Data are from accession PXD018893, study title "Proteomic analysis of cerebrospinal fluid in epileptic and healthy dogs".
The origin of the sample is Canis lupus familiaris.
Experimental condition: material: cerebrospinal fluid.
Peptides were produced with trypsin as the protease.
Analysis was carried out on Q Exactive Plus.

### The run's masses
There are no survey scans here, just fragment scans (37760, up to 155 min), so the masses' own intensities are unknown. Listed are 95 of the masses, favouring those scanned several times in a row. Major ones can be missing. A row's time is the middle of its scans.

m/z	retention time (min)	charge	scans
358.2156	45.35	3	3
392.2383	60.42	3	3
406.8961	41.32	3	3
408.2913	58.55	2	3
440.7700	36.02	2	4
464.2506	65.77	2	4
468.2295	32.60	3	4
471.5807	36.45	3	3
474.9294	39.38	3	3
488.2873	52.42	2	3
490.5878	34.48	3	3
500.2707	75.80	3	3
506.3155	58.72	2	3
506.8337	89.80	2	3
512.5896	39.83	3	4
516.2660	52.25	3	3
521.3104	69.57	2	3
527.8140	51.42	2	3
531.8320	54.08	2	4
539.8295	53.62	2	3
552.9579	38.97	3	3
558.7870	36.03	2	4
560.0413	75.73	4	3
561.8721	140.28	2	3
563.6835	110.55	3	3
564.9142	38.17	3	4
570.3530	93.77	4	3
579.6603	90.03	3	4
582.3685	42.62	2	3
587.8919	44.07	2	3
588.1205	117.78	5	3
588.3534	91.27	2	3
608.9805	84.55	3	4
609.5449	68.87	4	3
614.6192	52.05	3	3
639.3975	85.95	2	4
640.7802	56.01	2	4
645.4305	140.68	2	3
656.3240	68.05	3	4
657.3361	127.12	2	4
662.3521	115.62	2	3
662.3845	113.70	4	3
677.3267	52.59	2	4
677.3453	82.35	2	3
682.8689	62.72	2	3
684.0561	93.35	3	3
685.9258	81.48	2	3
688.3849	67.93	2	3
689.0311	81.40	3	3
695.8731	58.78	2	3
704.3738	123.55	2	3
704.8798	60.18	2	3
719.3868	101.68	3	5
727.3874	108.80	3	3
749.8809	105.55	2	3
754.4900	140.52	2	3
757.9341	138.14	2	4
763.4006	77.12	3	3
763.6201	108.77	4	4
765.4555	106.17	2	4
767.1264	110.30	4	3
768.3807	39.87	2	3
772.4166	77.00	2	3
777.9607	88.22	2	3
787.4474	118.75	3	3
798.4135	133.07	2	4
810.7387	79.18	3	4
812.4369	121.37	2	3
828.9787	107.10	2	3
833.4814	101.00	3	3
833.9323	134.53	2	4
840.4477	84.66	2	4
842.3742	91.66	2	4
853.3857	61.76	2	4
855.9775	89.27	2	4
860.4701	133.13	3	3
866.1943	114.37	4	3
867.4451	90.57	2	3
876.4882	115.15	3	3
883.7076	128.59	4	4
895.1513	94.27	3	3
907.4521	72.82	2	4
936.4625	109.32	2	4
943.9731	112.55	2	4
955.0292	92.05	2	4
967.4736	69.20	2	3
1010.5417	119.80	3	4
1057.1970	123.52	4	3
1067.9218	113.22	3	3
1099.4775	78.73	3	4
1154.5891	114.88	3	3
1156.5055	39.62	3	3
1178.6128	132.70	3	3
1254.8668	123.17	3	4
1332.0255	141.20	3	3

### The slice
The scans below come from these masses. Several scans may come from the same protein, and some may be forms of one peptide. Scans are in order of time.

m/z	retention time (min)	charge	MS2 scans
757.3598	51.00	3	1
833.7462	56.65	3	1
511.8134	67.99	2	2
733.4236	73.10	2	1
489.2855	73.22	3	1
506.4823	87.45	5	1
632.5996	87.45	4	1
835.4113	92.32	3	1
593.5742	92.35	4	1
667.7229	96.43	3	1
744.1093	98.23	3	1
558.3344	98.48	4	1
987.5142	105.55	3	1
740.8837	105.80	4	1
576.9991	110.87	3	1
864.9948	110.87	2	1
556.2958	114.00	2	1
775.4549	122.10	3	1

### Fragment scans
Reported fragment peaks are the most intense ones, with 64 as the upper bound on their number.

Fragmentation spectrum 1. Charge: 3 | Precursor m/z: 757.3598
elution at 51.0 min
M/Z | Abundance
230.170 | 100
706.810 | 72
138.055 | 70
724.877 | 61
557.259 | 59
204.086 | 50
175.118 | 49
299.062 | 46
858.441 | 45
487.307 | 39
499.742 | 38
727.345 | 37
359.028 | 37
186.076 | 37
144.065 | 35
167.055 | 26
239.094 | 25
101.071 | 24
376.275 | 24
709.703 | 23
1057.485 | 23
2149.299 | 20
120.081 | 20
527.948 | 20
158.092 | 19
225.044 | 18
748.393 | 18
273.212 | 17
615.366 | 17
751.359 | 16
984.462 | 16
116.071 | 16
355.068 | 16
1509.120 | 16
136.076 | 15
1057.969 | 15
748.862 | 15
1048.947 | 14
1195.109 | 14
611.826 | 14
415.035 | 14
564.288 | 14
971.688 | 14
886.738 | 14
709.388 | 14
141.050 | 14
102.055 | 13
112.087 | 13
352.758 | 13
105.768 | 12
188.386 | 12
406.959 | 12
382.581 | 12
Fragment assignments: 175.118 y1, 564.288 y4, 727.345 y5, 499.742 y7^2, 557.259 y8^2, 706.810 y11^2, 487.307 b2, 615.366 b3, 858.441 b5, 158.092 y1-NH3, 751.359 precursor-H2O^3, 101.071 Imm-Q, 102.055 Imm-E, 112.087 Imm-R-NH3, 120.081 Imm-F, 136.076 Imm-Y, 230.170 tag ion
Assignment: K[TMT6plex]EQQDSPDDRDYFQNR (fairly high, 95%)
From: Serpin family F member 2 (SERPINF2, A0A8I3P3Z6)

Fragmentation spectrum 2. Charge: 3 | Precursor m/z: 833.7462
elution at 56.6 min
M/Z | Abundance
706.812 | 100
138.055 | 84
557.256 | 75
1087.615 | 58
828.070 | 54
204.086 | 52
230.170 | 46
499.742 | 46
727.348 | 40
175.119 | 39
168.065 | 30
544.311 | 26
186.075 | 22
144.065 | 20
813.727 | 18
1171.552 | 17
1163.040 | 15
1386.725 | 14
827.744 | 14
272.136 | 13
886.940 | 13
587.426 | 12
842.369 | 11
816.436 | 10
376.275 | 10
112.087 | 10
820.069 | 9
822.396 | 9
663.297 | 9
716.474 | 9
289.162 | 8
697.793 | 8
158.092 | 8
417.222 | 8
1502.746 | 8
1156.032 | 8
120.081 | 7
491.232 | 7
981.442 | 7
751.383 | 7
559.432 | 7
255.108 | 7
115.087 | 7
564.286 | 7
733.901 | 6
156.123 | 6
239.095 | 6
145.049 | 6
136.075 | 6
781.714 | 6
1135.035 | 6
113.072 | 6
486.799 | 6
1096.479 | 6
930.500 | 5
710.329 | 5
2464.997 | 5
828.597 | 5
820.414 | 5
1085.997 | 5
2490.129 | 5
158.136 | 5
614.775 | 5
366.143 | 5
Against scan 1, the neutral mass is about 229.16 Da heavier. The peaks in common include that scan's y1, y4, y5, y7^2, y8^2 and y11^2. Moved by the same mass: that scan's b2 to 716.474, b5 to 1087.615.
Fragment assignments: 175.119 y1, 289.162 y2, 417.222 y3, 564.286 y4, 727.348 y5, 842.369 y6, 499.742 y7^2, 557.256 y8^2, 614.775 y9^2, 663.297 y10^2, 706.812 y11^2, 587.426 b1, 716.474 b2, 486.799 b4^2, 1087.615 b5, 544.311 b5^2, 1386.725 b8, 751.383 b9^2, 886.940 b11^2, 1163.040 b15^2, 158.092 y1-NH3, 272.136 y2-NH3, 710.329 y5-NH3, 981.442 y7-NH3, 491.232 y7-NH3^2, 1096.479 y8-NH3, 820.414 b10-H2O^2, 559.432 a1, 827.744 precursor-H2O^3, 828.070 precursor-NH3^3, 112.087 Imm-R-NH3, 120.081 Imm-F, 136.075 Imm-Y, 230.170 tag ion
Assignment: [TMT6plex]-K[TMT6plex]EQQDSPDDRDYFQNR (high, 99%)
From: Serpin family F member 2 (SERPINF2, A0A8I3P3Z6)

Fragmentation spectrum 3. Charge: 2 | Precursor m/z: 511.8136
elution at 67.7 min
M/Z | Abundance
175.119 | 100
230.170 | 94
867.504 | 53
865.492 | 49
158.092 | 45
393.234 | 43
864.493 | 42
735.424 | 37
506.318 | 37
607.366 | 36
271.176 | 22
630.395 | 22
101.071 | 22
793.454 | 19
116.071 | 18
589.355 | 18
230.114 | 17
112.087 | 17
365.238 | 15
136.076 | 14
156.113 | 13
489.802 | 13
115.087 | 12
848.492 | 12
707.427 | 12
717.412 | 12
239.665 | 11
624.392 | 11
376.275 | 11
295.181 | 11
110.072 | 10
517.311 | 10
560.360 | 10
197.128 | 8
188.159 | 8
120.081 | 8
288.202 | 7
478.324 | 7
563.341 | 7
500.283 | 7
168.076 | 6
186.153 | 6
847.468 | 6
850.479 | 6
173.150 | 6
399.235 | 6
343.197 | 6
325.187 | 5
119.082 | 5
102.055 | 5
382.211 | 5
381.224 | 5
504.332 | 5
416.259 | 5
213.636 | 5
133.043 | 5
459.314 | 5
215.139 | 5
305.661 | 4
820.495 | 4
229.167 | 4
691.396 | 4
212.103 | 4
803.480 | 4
Fragment assignments: 175.119 y1, 288.202 y2, 517.311 y5, 630.395 y6, 393.234 b1, 506.318 b2, 735.424 b5, 158.092 y1-NH3, 271.176 y2-NH3, 500.283 y5-NH3, 717.412 b5-H2O, 365.238 a1, 478.324 a2, 707.427 a5, 212.103 ASA-H2O internal, 230.114 ASA internal, 343.197 IASA internal, 112.087 Imm-R-NH3, 136.076 Imm-Y, 230.170 tag ion
Assignment: [TMT6plex]-YIASAIR (medium, 80%) or something else (very low, 20%)
From: Reverse transcriptase domain-containing protein (A0A8C0RRX3), if the peptide is right

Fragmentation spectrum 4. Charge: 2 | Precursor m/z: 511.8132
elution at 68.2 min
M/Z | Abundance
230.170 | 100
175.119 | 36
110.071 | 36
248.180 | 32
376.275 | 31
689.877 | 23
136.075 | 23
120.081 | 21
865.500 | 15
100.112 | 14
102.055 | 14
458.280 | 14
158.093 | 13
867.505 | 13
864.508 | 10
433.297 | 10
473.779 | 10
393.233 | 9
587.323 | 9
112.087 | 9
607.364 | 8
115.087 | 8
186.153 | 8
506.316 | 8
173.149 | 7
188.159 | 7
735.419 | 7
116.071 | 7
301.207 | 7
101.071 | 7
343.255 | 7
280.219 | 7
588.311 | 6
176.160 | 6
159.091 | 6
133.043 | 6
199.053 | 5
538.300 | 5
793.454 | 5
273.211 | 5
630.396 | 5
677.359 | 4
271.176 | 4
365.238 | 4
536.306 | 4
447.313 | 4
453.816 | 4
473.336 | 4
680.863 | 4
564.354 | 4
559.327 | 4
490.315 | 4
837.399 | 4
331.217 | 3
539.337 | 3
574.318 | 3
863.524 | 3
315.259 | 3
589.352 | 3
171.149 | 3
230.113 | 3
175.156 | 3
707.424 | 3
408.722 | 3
Fragment assignments: 175.119 y1, 630.396 y6, 393.233 b1, 506.316 b2, 735.419 b5, 158.093 y1-NH3, 271.176 y2-NH3, 365.238 a1, 707.424 a5, 112.087 Imm-R-NH3, 136.075 Imm-Y, 230.170 tag ion
Assignment: [TMT6plex]-YIASAIR (very low, 30%) or something else (medium, 70%)
From: Reverse transcriptase domain-containing protein (A0A8C0RRX3), if the peptide is right

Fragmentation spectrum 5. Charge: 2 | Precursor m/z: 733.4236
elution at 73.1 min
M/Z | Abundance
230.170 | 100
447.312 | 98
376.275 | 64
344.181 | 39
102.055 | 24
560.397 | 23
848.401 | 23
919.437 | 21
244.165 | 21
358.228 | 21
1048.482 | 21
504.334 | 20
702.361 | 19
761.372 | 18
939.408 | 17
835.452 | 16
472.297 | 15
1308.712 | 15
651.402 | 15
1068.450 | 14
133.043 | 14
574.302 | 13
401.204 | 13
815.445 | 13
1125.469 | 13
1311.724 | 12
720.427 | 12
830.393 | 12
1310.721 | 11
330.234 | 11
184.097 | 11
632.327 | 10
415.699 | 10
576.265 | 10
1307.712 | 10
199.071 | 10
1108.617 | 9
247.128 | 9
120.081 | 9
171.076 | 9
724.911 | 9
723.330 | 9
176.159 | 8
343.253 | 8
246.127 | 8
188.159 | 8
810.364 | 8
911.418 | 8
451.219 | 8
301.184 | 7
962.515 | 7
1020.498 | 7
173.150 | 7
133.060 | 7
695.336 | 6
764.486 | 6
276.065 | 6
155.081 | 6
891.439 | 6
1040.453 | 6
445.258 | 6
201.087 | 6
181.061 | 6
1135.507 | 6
Fragment assignments: 376.275 y1, 447.312 y2, 504.334 y3, 651.402 y4, 764.486 y5, 1108.617 y8, 358.228 b1, 445.258 b2, 574.302 b3, 702.361 b4, 815.445 b5, 962.515 b6, 330.234 a1, 724.911 precursor-NH3^2, 102.055 Imm-E, 120.081 Imm-F, 230.170 tag ion
Assignment: [TMT6plex]-QSEQLFGAK[TMT6plex] (high, 99%)
From: Serpin family F member 2 (SERPINF2, A0A8I3P3Z6)

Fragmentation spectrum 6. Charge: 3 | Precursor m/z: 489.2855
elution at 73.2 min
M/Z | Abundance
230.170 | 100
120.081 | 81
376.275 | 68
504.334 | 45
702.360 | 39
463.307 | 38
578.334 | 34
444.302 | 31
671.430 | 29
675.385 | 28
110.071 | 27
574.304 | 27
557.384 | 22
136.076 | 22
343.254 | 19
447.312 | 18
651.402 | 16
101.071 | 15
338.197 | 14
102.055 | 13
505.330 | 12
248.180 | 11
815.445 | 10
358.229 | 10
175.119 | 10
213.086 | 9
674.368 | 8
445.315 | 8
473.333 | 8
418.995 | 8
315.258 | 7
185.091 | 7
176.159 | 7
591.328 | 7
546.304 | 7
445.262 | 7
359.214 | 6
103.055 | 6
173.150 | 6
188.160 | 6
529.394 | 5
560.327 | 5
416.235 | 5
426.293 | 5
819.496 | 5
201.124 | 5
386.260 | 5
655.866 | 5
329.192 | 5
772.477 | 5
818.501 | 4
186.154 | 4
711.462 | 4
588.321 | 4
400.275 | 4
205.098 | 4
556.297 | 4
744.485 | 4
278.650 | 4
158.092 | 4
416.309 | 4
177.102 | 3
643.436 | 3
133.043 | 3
Same neutral mass as scan 5, at another charge and at about the same time. The peaks in common include that scan's b2, b3, b4, b5, y1, y2, y3 and y4.
Fragment assignments: 376.275 y1, 447.312 y2, 504.334 y3, 651.402 y4, 358.229 b1, 445.262 b2, 574.304 b3, 702.360 b4, 815.445 b5, 556.297 b3-H2O, 546.304 a3, 674.368 a4, 101.071 Imm-Q, 102.055 Imm-E, 120.081 Imm-F, 230.170 tag ion
Assignment: [TMT6plex]-QSEQLFGAK[TMT6plex] (high, 99%)
From: Serpin family F member 2 (SERPINF2, A0A8I3P3Z6)

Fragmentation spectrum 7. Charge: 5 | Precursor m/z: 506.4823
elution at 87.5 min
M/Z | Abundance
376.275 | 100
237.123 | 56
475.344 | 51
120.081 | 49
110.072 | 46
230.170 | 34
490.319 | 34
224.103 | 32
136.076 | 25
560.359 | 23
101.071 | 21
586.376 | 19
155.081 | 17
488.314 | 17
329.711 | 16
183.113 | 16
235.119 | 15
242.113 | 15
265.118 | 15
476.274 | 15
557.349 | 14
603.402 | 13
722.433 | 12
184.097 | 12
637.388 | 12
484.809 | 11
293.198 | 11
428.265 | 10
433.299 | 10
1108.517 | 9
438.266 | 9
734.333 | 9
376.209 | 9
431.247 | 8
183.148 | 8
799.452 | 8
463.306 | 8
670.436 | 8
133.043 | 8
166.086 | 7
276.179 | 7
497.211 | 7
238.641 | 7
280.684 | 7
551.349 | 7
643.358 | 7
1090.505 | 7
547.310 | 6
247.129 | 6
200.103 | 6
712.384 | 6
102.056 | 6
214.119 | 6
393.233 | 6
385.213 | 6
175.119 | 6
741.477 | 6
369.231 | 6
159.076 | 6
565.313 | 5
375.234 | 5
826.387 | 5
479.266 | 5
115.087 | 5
Fragment assignments: 175.119 y1, 375.234 y3, 488.314 y4, 722.433 y6, 428.265 b5^2, 484.809 b6^2, 369.231 b7^3, 431.247 b9^3, 479.266 b11^3, 101.071 Imm-Q, 102.056 Imm-E, 110.072 Imm-H, 133.043 Imm-C(cam), 230.170 tag ion
Assignment: [TMT6plex]-RLEQVLHADSGPC[Carbamidomethyl]LPHLLSR with an M+1 precursor (low, 50%) or something else (low, 50%)
From: Serpin family F member 2 (SERPINF2, A0A8I3P3Z6), if the peptide is right

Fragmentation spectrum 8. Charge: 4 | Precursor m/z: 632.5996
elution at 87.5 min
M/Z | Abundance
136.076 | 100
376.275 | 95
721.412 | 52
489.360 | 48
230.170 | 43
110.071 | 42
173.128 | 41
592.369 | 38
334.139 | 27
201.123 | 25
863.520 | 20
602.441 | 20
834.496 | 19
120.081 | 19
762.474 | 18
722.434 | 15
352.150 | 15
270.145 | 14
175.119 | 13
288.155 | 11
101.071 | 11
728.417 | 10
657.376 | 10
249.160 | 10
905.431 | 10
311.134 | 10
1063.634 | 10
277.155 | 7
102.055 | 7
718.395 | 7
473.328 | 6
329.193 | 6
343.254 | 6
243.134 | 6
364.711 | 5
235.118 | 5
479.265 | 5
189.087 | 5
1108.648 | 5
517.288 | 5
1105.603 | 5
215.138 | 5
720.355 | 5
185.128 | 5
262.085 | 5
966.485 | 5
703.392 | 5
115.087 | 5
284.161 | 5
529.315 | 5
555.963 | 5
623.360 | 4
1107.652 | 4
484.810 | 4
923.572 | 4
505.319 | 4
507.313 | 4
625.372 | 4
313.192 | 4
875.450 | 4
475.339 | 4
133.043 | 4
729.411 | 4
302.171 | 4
Fragment assignments: 175.119 y1, 625.372 y5, 313.192 y5^2, 722.434 y6, 484.810 b6^2, 718.395 b11^2, 479.265 b11^3, 101.071 Imm-Q, 102.055 Imm-E, 110.071 Imm-H, 133.043 Imm-C(cam), 230.170 tag ion
Assignment: [TMT6plex]-RLEQVLHADSGPC[Carbamidomethyl]LPHLLSR (fairly high, 90%)
From: Serpin family F member 2 (SERPINF2, A0A8I3P3Z6)

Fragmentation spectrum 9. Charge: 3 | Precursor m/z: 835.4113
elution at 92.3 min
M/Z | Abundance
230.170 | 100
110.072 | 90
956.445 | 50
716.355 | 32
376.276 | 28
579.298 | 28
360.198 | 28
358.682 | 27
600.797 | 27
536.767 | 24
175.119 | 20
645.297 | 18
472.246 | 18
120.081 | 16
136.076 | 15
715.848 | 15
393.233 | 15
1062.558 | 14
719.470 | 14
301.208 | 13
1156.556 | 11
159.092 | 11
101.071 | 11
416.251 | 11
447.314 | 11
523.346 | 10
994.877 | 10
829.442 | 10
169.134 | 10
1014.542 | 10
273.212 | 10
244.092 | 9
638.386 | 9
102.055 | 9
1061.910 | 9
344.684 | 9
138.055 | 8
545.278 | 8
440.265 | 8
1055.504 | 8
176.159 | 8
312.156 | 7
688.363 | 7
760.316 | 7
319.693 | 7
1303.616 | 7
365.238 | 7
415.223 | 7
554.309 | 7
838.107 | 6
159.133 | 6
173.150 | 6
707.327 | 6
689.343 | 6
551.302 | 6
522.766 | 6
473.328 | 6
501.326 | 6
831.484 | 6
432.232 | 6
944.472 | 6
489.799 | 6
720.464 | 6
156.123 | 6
Fragment assignments: 175.119 y1, 645.297 y5, 760.316 y6, 956.445 y8, 1055.504 y9, 1156.556 y10, 1303.616 y11, 432.232 b2, 579.298 b3, 716.355 b4, 358.682 b4^2, 829.442 b5, 415.223 b5^2, 472.246 b6^2, 536.767 b7^2, 600.797 b8^2, 715.848 b10-H2O^2, 551.302 a3, 688.363 a4, 244.092 NE internal, 312.156 PVD internal, 101.071 Imm-Q, 102.055 Imm-E, 110.072 Imm-H, 120.081 Imm-F, 230.170 tag ion
Assignment: [TMT6plex]-DSFHLNEQFTVPVDMMHAR with an M+1 precursor (high, 99%)
From: Serpin family F member 2 (SERPINF2, A0A8I3P3Z6)

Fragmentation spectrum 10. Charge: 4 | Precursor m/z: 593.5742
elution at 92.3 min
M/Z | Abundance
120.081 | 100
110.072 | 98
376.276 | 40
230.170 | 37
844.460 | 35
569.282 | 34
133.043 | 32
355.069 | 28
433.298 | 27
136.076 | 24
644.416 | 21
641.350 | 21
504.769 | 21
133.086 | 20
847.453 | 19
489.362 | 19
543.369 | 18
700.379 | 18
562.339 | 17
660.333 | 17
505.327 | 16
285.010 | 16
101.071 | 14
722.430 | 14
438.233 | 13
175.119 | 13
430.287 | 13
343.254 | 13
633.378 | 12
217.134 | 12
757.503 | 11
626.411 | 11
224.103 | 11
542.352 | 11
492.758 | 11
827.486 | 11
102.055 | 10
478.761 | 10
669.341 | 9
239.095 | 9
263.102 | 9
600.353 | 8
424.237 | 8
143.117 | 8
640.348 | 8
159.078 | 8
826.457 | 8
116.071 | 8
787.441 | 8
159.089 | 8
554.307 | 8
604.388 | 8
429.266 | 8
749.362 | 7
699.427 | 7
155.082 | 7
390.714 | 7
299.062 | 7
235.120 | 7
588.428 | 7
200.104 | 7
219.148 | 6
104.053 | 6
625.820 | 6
Fragment assignments: 175.119 y1, 722.430 y6, 343.254 b1, 600.353 b3, 699.427 b4, 640.348 b10^2, 101.071 Imm-Q, 102.055 Imm-E, 110.072 Imm-H, 133.043 Imm-C(cam), 230.170 tag ion
Assignment: [TMT6plex]-LEQVLHADSGPC[Carbamidomethyl]LPHLLSR (very low, 30%) or something else (medium, 70%)
From: Serpin family F member 2 (SERPINF2, A0A8I3P3Z6), if the peptide is right

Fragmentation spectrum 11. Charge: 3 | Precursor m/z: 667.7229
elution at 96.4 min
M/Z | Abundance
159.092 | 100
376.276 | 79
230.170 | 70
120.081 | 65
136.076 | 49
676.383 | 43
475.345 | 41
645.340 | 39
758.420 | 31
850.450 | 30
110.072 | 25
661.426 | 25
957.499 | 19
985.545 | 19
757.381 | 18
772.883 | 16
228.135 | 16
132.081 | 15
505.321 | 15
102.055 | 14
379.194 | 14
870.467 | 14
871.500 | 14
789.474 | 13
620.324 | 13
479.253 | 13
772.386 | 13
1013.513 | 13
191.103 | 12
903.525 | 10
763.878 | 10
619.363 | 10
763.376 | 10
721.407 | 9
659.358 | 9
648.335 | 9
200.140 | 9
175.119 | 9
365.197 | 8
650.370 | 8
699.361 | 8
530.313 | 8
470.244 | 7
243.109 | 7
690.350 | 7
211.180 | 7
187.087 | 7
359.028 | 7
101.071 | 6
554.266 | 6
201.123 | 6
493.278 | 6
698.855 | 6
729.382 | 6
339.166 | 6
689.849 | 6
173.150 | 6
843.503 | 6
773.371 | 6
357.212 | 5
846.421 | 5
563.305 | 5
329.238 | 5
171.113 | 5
Fragment assignments: 376.276 y1, 475.345 y2, 661.426 y3, 789.474 y4, 903.525 y5, 530.313 b3, 645.340 b4, 758.420 b5, 871.500 b6, 985.545 b7, 493.278 b7^2, 101.071 Imm-Q, 159.092 Imm-W, 230.170 tag ion
Assignment: K[TMT6plex]GDDLLNINQWVK[TMT6plex] (high, 98%)
From: Serpin family F member 2 (SERPINF2, A0A8I3P3Z6)

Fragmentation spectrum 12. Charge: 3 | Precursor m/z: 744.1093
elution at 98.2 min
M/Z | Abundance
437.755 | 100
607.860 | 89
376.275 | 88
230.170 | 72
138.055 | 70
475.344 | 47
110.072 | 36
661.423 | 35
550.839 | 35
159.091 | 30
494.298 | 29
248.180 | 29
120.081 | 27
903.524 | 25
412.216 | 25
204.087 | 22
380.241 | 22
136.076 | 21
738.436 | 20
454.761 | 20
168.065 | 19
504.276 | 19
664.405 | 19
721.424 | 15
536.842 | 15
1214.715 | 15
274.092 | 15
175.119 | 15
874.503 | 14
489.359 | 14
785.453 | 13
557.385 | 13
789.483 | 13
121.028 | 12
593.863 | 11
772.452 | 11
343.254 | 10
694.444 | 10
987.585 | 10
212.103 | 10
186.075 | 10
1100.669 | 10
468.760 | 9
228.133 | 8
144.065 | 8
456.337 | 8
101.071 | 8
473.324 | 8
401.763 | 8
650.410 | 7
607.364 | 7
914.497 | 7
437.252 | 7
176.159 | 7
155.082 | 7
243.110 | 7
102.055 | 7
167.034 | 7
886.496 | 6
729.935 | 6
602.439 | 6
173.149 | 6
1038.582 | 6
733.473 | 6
Against scan 11, the neutral mass is about 229.16 Da heavier. The peaks in common include that scan's y1, y2, y3, y4 and y5. Moved by the same mass, divided by the ion's charge: that scan's b4 to 874.503, b5 to 987.585, b6 to 1100.669, b7 to 1214.715, b7^2 to 607.860.
Fragment assignments: 376.275 y1, 475.344 y2, 661.423 y3, 789.483 y4, 903.524 y5, 380.241 b3^2, 874.503 b4, 437.755 b4^2, 987.585 b5, 494.298 b5^2, 1100.669 b6, 550.839 b6^2, 1214.715 b7, 607.860 b7^2, 664.405 b8^2, 721.424 b9^2, 785.453 b10^2, 772.452 y4-NH3, 886.496 y5-NH3, 738.436 precursor-NH3^3, 228.133 LN internal, 243.110 NQ internal, 101.071 Imm-Q, 159.091 Imm-W, 230.170 tag ion
Assignment: [TMT6plex]-K[TMT6plex]GDDLLNINQWVK[TMT6plex] (high, 99%)
From: Serpin family F member 2 (SERPINF2, A0A8I3P3Z6)

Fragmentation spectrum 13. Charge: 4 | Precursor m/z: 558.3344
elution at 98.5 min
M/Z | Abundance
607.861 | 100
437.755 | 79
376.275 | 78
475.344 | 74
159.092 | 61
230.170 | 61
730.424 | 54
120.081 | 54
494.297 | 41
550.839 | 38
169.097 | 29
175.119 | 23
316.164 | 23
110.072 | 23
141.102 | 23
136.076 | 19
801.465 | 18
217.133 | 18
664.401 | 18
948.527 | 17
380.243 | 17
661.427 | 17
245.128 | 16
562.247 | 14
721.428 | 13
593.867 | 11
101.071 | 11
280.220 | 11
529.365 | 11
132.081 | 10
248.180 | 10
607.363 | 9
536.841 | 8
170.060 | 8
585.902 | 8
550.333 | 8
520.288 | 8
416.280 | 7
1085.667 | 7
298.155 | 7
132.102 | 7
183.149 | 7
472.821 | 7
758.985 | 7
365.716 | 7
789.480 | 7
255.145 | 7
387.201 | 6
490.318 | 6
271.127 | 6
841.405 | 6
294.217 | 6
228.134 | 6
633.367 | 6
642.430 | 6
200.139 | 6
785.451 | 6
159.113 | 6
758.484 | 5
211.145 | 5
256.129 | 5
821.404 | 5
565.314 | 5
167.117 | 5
Same neutral mass as scan 12, at another charge and at about the same time. Recurring here: scan 12's b7^2, b8^2, b9^2, b10^2, y1, y2, y3 and y4.
Fragment assignments: 376.275 y1, 475.344 y2, 661.427 y3, 789.480 y4, 294.217 b1^2, 380.243 b3^2, 437.755 b4^2, 494.297 b5^2, 550.839 b6^2, 607.861 b7^2, 664.401 b8^2, 721.428 b9^2, 785.451 b10^2, 200.139 LN-CO internal, 228.134 LN internal, 101.071 Imm-Q, 159.092 Imm-W, 230.170 tag ion
Assignment: [TMT6plex]-K[TMT6plex]GDDLLNINQWVK[TMT6plex] (high, 99%)
From: Serpin family F member 2 (SERPINF2, A0A8I3P3Z6)

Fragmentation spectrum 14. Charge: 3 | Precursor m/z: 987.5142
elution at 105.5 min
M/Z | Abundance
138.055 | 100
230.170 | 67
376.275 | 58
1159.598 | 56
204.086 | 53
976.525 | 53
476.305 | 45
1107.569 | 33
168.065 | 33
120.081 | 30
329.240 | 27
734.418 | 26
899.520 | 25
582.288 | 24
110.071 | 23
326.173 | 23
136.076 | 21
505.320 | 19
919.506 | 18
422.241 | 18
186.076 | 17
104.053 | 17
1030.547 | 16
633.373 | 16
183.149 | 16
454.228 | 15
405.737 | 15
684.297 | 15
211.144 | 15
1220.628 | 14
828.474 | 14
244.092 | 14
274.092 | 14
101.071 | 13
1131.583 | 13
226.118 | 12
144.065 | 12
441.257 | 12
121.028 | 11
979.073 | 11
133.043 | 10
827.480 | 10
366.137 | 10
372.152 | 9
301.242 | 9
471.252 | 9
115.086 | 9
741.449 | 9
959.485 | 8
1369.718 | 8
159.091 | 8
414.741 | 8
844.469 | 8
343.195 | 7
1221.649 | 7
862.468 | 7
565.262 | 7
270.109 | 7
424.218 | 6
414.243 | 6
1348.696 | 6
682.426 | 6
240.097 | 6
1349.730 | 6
Fragment assignments: 376.275 y1, 505.320 y2, 633.373 y3, 734.418 y4, 862.468 y5, 919.506 y6, 976.525 y7, 1107.569 y8, 1220.628 y9, 1348.696 y10, 329.240 b1, 476.305 b2, 741.449 b5, 828.474 b6, 899.520 b7, 1030.547 b8, 1159.598 b9, 1369.718 b11, 844.469 y5-H2O, 959.485 y7-NH3, 301.242 a1, 183.149 PL-CO internal, 211.144 PL internal, 244.092 DQ internal, 326.173 PLD internal, 372.152 DQQ internal, 424.218 PPASA internal, 454.228 PLDQ internal, 582.288 PLDQQ internal, 101.071 Imm-Q, 104.053 Imm-M, 120.081 Imm-F, 230.170 tag ion
Assignment: [TMT6plex]-VFPPASAMEPLDQQLMGGQTQEK[TMT6plex] (high, 99%)
From: Serpin family F member 2 (SERPINF2, A0A8I3P3Z6)

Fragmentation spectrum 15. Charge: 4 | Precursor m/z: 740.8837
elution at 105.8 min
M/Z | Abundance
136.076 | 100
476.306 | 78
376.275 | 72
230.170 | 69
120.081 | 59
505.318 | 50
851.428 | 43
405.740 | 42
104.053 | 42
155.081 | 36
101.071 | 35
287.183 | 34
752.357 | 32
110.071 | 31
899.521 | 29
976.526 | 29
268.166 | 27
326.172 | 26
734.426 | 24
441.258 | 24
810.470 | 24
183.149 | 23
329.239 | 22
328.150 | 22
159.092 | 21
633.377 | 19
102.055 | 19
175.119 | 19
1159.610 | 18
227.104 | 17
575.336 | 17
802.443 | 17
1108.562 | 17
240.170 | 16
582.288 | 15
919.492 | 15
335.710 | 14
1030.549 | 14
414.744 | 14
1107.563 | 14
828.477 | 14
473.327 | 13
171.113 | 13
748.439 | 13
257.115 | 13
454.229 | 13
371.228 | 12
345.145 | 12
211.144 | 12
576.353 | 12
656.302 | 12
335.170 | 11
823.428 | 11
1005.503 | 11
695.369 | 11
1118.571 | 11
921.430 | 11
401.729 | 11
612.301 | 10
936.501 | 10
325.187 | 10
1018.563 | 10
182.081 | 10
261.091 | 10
Same neutral mass as scan 14, at another charge and at about the same time. Shared peaks include that scan's b9, y1, y2, y3, y4, y6, y7 and y8.
Fragment assignments: 376.275 y1, 505.318 y2, 633.377 y3, 734.426 y4, 919.492 y6, 976.526 y7, 1107.563 y8, 329.239 b1, 476.306 b2, 828.477 b6, 899.521 b7, 1030.549 b8, 1159.610 b9, 810.470 b6-H2O, 326.172 PLD internal, 454.229 PLDQ internal, 582.288 PLDQQ internal, 695.369 PLDQQL internal, 101.071 Imm-Q, 102.055 Imm-E, 104.053 Imm-M, 120.081 Imm-F, 230.170 tag ion, 1108.562 y8 M+1
Assignment: [TMT6plex]-VFPPASAMEPLDQQLMGGQTQEK[TMT6plex] (high, 99%)
From: Serpin family F member 2 (SERPINF2, A0A8I3P3Z6)

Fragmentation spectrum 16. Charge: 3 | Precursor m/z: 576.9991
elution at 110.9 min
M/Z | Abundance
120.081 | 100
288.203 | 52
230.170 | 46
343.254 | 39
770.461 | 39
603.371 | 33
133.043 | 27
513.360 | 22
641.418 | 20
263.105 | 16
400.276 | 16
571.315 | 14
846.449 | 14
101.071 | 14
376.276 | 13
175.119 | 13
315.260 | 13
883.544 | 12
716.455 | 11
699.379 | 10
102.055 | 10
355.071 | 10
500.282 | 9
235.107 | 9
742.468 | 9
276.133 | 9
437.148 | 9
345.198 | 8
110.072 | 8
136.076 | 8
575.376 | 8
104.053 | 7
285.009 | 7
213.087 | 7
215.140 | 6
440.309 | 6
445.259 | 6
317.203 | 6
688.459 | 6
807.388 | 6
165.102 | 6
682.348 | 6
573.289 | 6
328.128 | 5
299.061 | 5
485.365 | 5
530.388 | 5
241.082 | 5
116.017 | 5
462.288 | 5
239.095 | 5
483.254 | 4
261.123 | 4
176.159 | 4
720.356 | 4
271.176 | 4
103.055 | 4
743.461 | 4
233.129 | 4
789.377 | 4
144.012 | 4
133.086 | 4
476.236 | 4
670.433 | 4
Fragment assignments: 175.119 y1, 288.203 y2, 500.282 y4, 571.315 y5, 699.379 y6, 846.449 y7, 343.254 b1, 400.276 b2, 513.360 b3, 641.418 b4, 770.461 b5, 883.544 b6, 271.176 y2-NH3, 483.254 y4-NH3, 682.348 y6-NH3, 315.260 a1, 485.365 a3, 742.468 a5, 213.087 PD internal, 276.133 FQ internal, 101.071 Imm-Q, 102.055 Imm-E, 120.081 Imm-F, 230.170 tag ion
Assignment: [TMT6plex]-LGLQELFQAPDLR (high, 99%)
From: Serpin family F member 2 (SERPINF2, A0A8I3P3Z6)

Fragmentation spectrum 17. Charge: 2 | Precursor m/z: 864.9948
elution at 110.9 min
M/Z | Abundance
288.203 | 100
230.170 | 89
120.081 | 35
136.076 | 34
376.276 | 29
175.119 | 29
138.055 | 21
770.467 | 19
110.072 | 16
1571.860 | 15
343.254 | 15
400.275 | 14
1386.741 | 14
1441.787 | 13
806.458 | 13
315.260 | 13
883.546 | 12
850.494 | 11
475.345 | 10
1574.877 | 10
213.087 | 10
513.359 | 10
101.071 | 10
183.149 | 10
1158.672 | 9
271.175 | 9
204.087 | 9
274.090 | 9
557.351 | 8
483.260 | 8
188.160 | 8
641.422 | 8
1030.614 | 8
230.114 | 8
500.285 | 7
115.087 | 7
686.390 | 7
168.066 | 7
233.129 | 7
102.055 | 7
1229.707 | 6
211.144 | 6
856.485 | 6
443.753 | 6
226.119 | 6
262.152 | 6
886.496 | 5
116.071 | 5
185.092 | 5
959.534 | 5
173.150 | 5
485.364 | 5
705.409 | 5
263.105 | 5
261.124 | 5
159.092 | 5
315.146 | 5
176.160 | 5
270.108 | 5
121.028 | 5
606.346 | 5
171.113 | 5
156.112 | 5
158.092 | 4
The same neutral mass as scan 16, at another charge and at about the same time. Recurring here: scan 16's b2, b3, b4, b5, b6, y1, y2 and y4.
Fragment assignments: 175.119 y1, 288.203 y2, 500.285 y4, 959.534 y8, 1386.741 y12, 343.254 b1, 400.275 b2, 513.359 b3, 641.422 b4, 770.467 b5, 883.546 b6, 1030.614 b7, 1158.672 b8, 1229.707 b9, 1441.787 b11, 158.092 y1-NH3, 271.175 y2-NH3, 483.260 y4-NH3, 315.260 a1, 485.364 a3, 856.485 precursor-NH3^2, 171.113 GL internal, 185.092 PD-CO internal, 213.087 PD internal, 101.071 Imm-Q, 102.055 Imm-E, 120.081 Imm-F, 230.170 tag ion
Assignment: [TMT6plex]-LGLQELFQAPDLR (high, 99%)
From: Serpin family F member 2 (SERPINF2, A0A8I3P3Z6)

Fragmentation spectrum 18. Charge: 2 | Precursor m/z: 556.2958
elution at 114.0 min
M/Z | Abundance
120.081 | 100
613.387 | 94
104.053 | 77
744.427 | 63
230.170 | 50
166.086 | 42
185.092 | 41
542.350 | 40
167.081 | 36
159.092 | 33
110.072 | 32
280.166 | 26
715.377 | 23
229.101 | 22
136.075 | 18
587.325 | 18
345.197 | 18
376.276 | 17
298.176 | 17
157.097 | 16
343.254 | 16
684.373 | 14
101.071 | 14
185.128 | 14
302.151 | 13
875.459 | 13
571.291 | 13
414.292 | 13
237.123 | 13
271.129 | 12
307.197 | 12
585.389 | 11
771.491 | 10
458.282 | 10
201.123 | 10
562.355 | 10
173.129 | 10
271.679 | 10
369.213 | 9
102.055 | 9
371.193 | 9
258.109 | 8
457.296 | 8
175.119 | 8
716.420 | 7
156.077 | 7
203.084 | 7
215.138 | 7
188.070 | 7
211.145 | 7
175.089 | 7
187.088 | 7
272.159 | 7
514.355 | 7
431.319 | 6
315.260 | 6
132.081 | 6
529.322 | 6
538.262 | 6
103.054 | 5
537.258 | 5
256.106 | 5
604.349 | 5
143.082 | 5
Fragment assignments: 166.086 y1, 237.123 y2, 343.254 b1, 414.292 b2, 542.350 b3, 613.387 b4, 744.427 b5, 315.260 a1, 514.355 a3, 585.389 a4, 175.089 AM-CO internal, 203.084 AM internal, 101.071 Imm-Q, 104.053 Imm-M, 120.081 Imm-F, 230.170 tag ion
Assignment: [TMT6plex]-LAQAMMAF (high, 99%)
From: Serpin family F member 2 (SERPINF2, A0A8I3P3Z6)

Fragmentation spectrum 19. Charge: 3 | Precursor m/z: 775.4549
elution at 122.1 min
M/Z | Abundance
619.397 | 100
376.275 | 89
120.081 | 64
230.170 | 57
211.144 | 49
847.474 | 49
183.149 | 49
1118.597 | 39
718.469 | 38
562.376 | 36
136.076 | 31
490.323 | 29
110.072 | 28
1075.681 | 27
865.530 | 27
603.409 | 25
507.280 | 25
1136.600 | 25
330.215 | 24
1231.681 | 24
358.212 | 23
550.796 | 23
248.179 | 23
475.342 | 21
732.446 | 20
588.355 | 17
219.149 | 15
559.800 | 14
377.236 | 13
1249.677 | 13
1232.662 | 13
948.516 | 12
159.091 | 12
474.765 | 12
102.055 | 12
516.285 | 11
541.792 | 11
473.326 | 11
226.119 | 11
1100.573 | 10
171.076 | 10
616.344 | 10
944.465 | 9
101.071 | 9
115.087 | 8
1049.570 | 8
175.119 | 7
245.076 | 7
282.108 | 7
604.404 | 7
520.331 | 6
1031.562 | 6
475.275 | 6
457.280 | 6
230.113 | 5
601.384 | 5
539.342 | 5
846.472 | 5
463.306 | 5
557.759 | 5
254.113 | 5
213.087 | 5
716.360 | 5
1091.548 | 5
Fragment assignments: 376.275 y1, 475.342 y2, 562.376 y3, 619.397 y4, 718.469 y5, 865.530 y6, 1075.681 y8, 377.236 b1, 490.323 b2, 603.409 b3, 732.446 b4, 847.474 b5, 948.516 b6, 1049.570 b7, 1136.600 b8, 1249.677 b9, 601.384 y4-H2O, 1031.562 b7-H2O, 1118.597 b8-H2O, 1231.681 b9-H2O, 183.149 LP-CO internal, 211.144 LP internal, 245.076 ED internal, 358.212 PLF internal, 457.280 PLFV internal, 102.055 Imm-E, 120.081 Imm-F, 230.170 tag ion
Assignment: [TMT6plex]-FILEDTTSLPLFVGSVK[TMT6plex] (high, 99%)
From: Serpin family F member 2 (SERPINF2, A0A8I3P3Z6)

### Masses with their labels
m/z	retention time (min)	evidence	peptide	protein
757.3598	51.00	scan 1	K[TMT6plex]EQQDSPDDRDYFQNR	SERPINF2
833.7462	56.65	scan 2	[TMT6plex]-K[TMT6plex]EQQDSPDDRDYFQNR	SERPINF2
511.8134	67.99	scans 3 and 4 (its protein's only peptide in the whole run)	[TMT6plex]-YIASAIR (uncertain)	Reverse transcriptase domain-containing protein (A0A8C0RRX3), if the peptide is right (rests on one peptide)
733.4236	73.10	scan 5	[TMT6plex]-QSEQLFGAK[TMT6plex]	SERPINF2
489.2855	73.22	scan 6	[TMT6plex]-QSEQLFGAK[TMT6plex]	SERPINF2
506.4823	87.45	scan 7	[TMT6plex]-RLEQVLHADSGPC[Carbamidomethyl]LPHLLSR with an M+1 precursor (uncertain)	SERPINF2, if the peptide is right
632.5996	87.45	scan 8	[TMT6plex]-RLEQVLHADSGPC[Carbamidomethyl]LPHLLSR	SERPINF2
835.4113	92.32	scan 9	[TMT6plex]-DSFHLNEQFTVPVDMMHAR with an M+1 precursor	SERPINF2
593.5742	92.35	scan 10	[TMT6plex]-LEQVLHADSGPC[Carbamidomethyl]LPHLLSR (only a guess)	SERPINF2, if the peptide is right
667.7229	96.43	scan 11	K[TMT6plex]GDDLLNINQWVK[TMT6plex]	SERPINF2
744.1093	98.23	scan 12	[TMT6plex]-K[TMT6plex]GDDLLNINQWVK[TMT6plex]	SERPINF2
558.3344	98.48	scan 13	[TMT6plex]-K[TMT6plex]GDDLLNINQWVK[TMT6plex]	SERPINF2
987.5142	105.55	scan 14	[TMT6plex]-VFPPASAMEPLDQQLMGGQTQEK[TMT6plex]	SERPINF2
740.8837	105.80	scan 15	[TMT6plex]-VFPPASAMEPLDQQLMGGQTQEK[TMT6plex]	SERPINF2
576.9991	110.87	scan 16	[TMT6plex]-LGLQELFQAPDLR	SERPINF2
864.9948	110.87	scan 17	[TMT6plex]-LGLQELFQAPDLR	SERPINF2
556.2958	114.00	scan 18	[TMT6plex]-LAQAMMAF	SERPINF2
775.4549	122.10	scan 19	[TMT6plex]-FILEDTTSLPLFVGSVK[TMT6plex]	SERPINF2

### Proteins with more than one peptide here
- Scans 1, 2, 5, 6, 8, 9, 11, 12, 13, 14, 15, 16, 17, 18 and 19: 9 peptides of Serpin family F member 2 (SERPINF2, A0A8I3P3Z6). These scans cover residues 85-107, 146-153, 195-214, 245-253, 261-273, 317-335, 418-430, 482-498 and 509-524 of its 555 residues. Scans 7 and 10 may belong here too.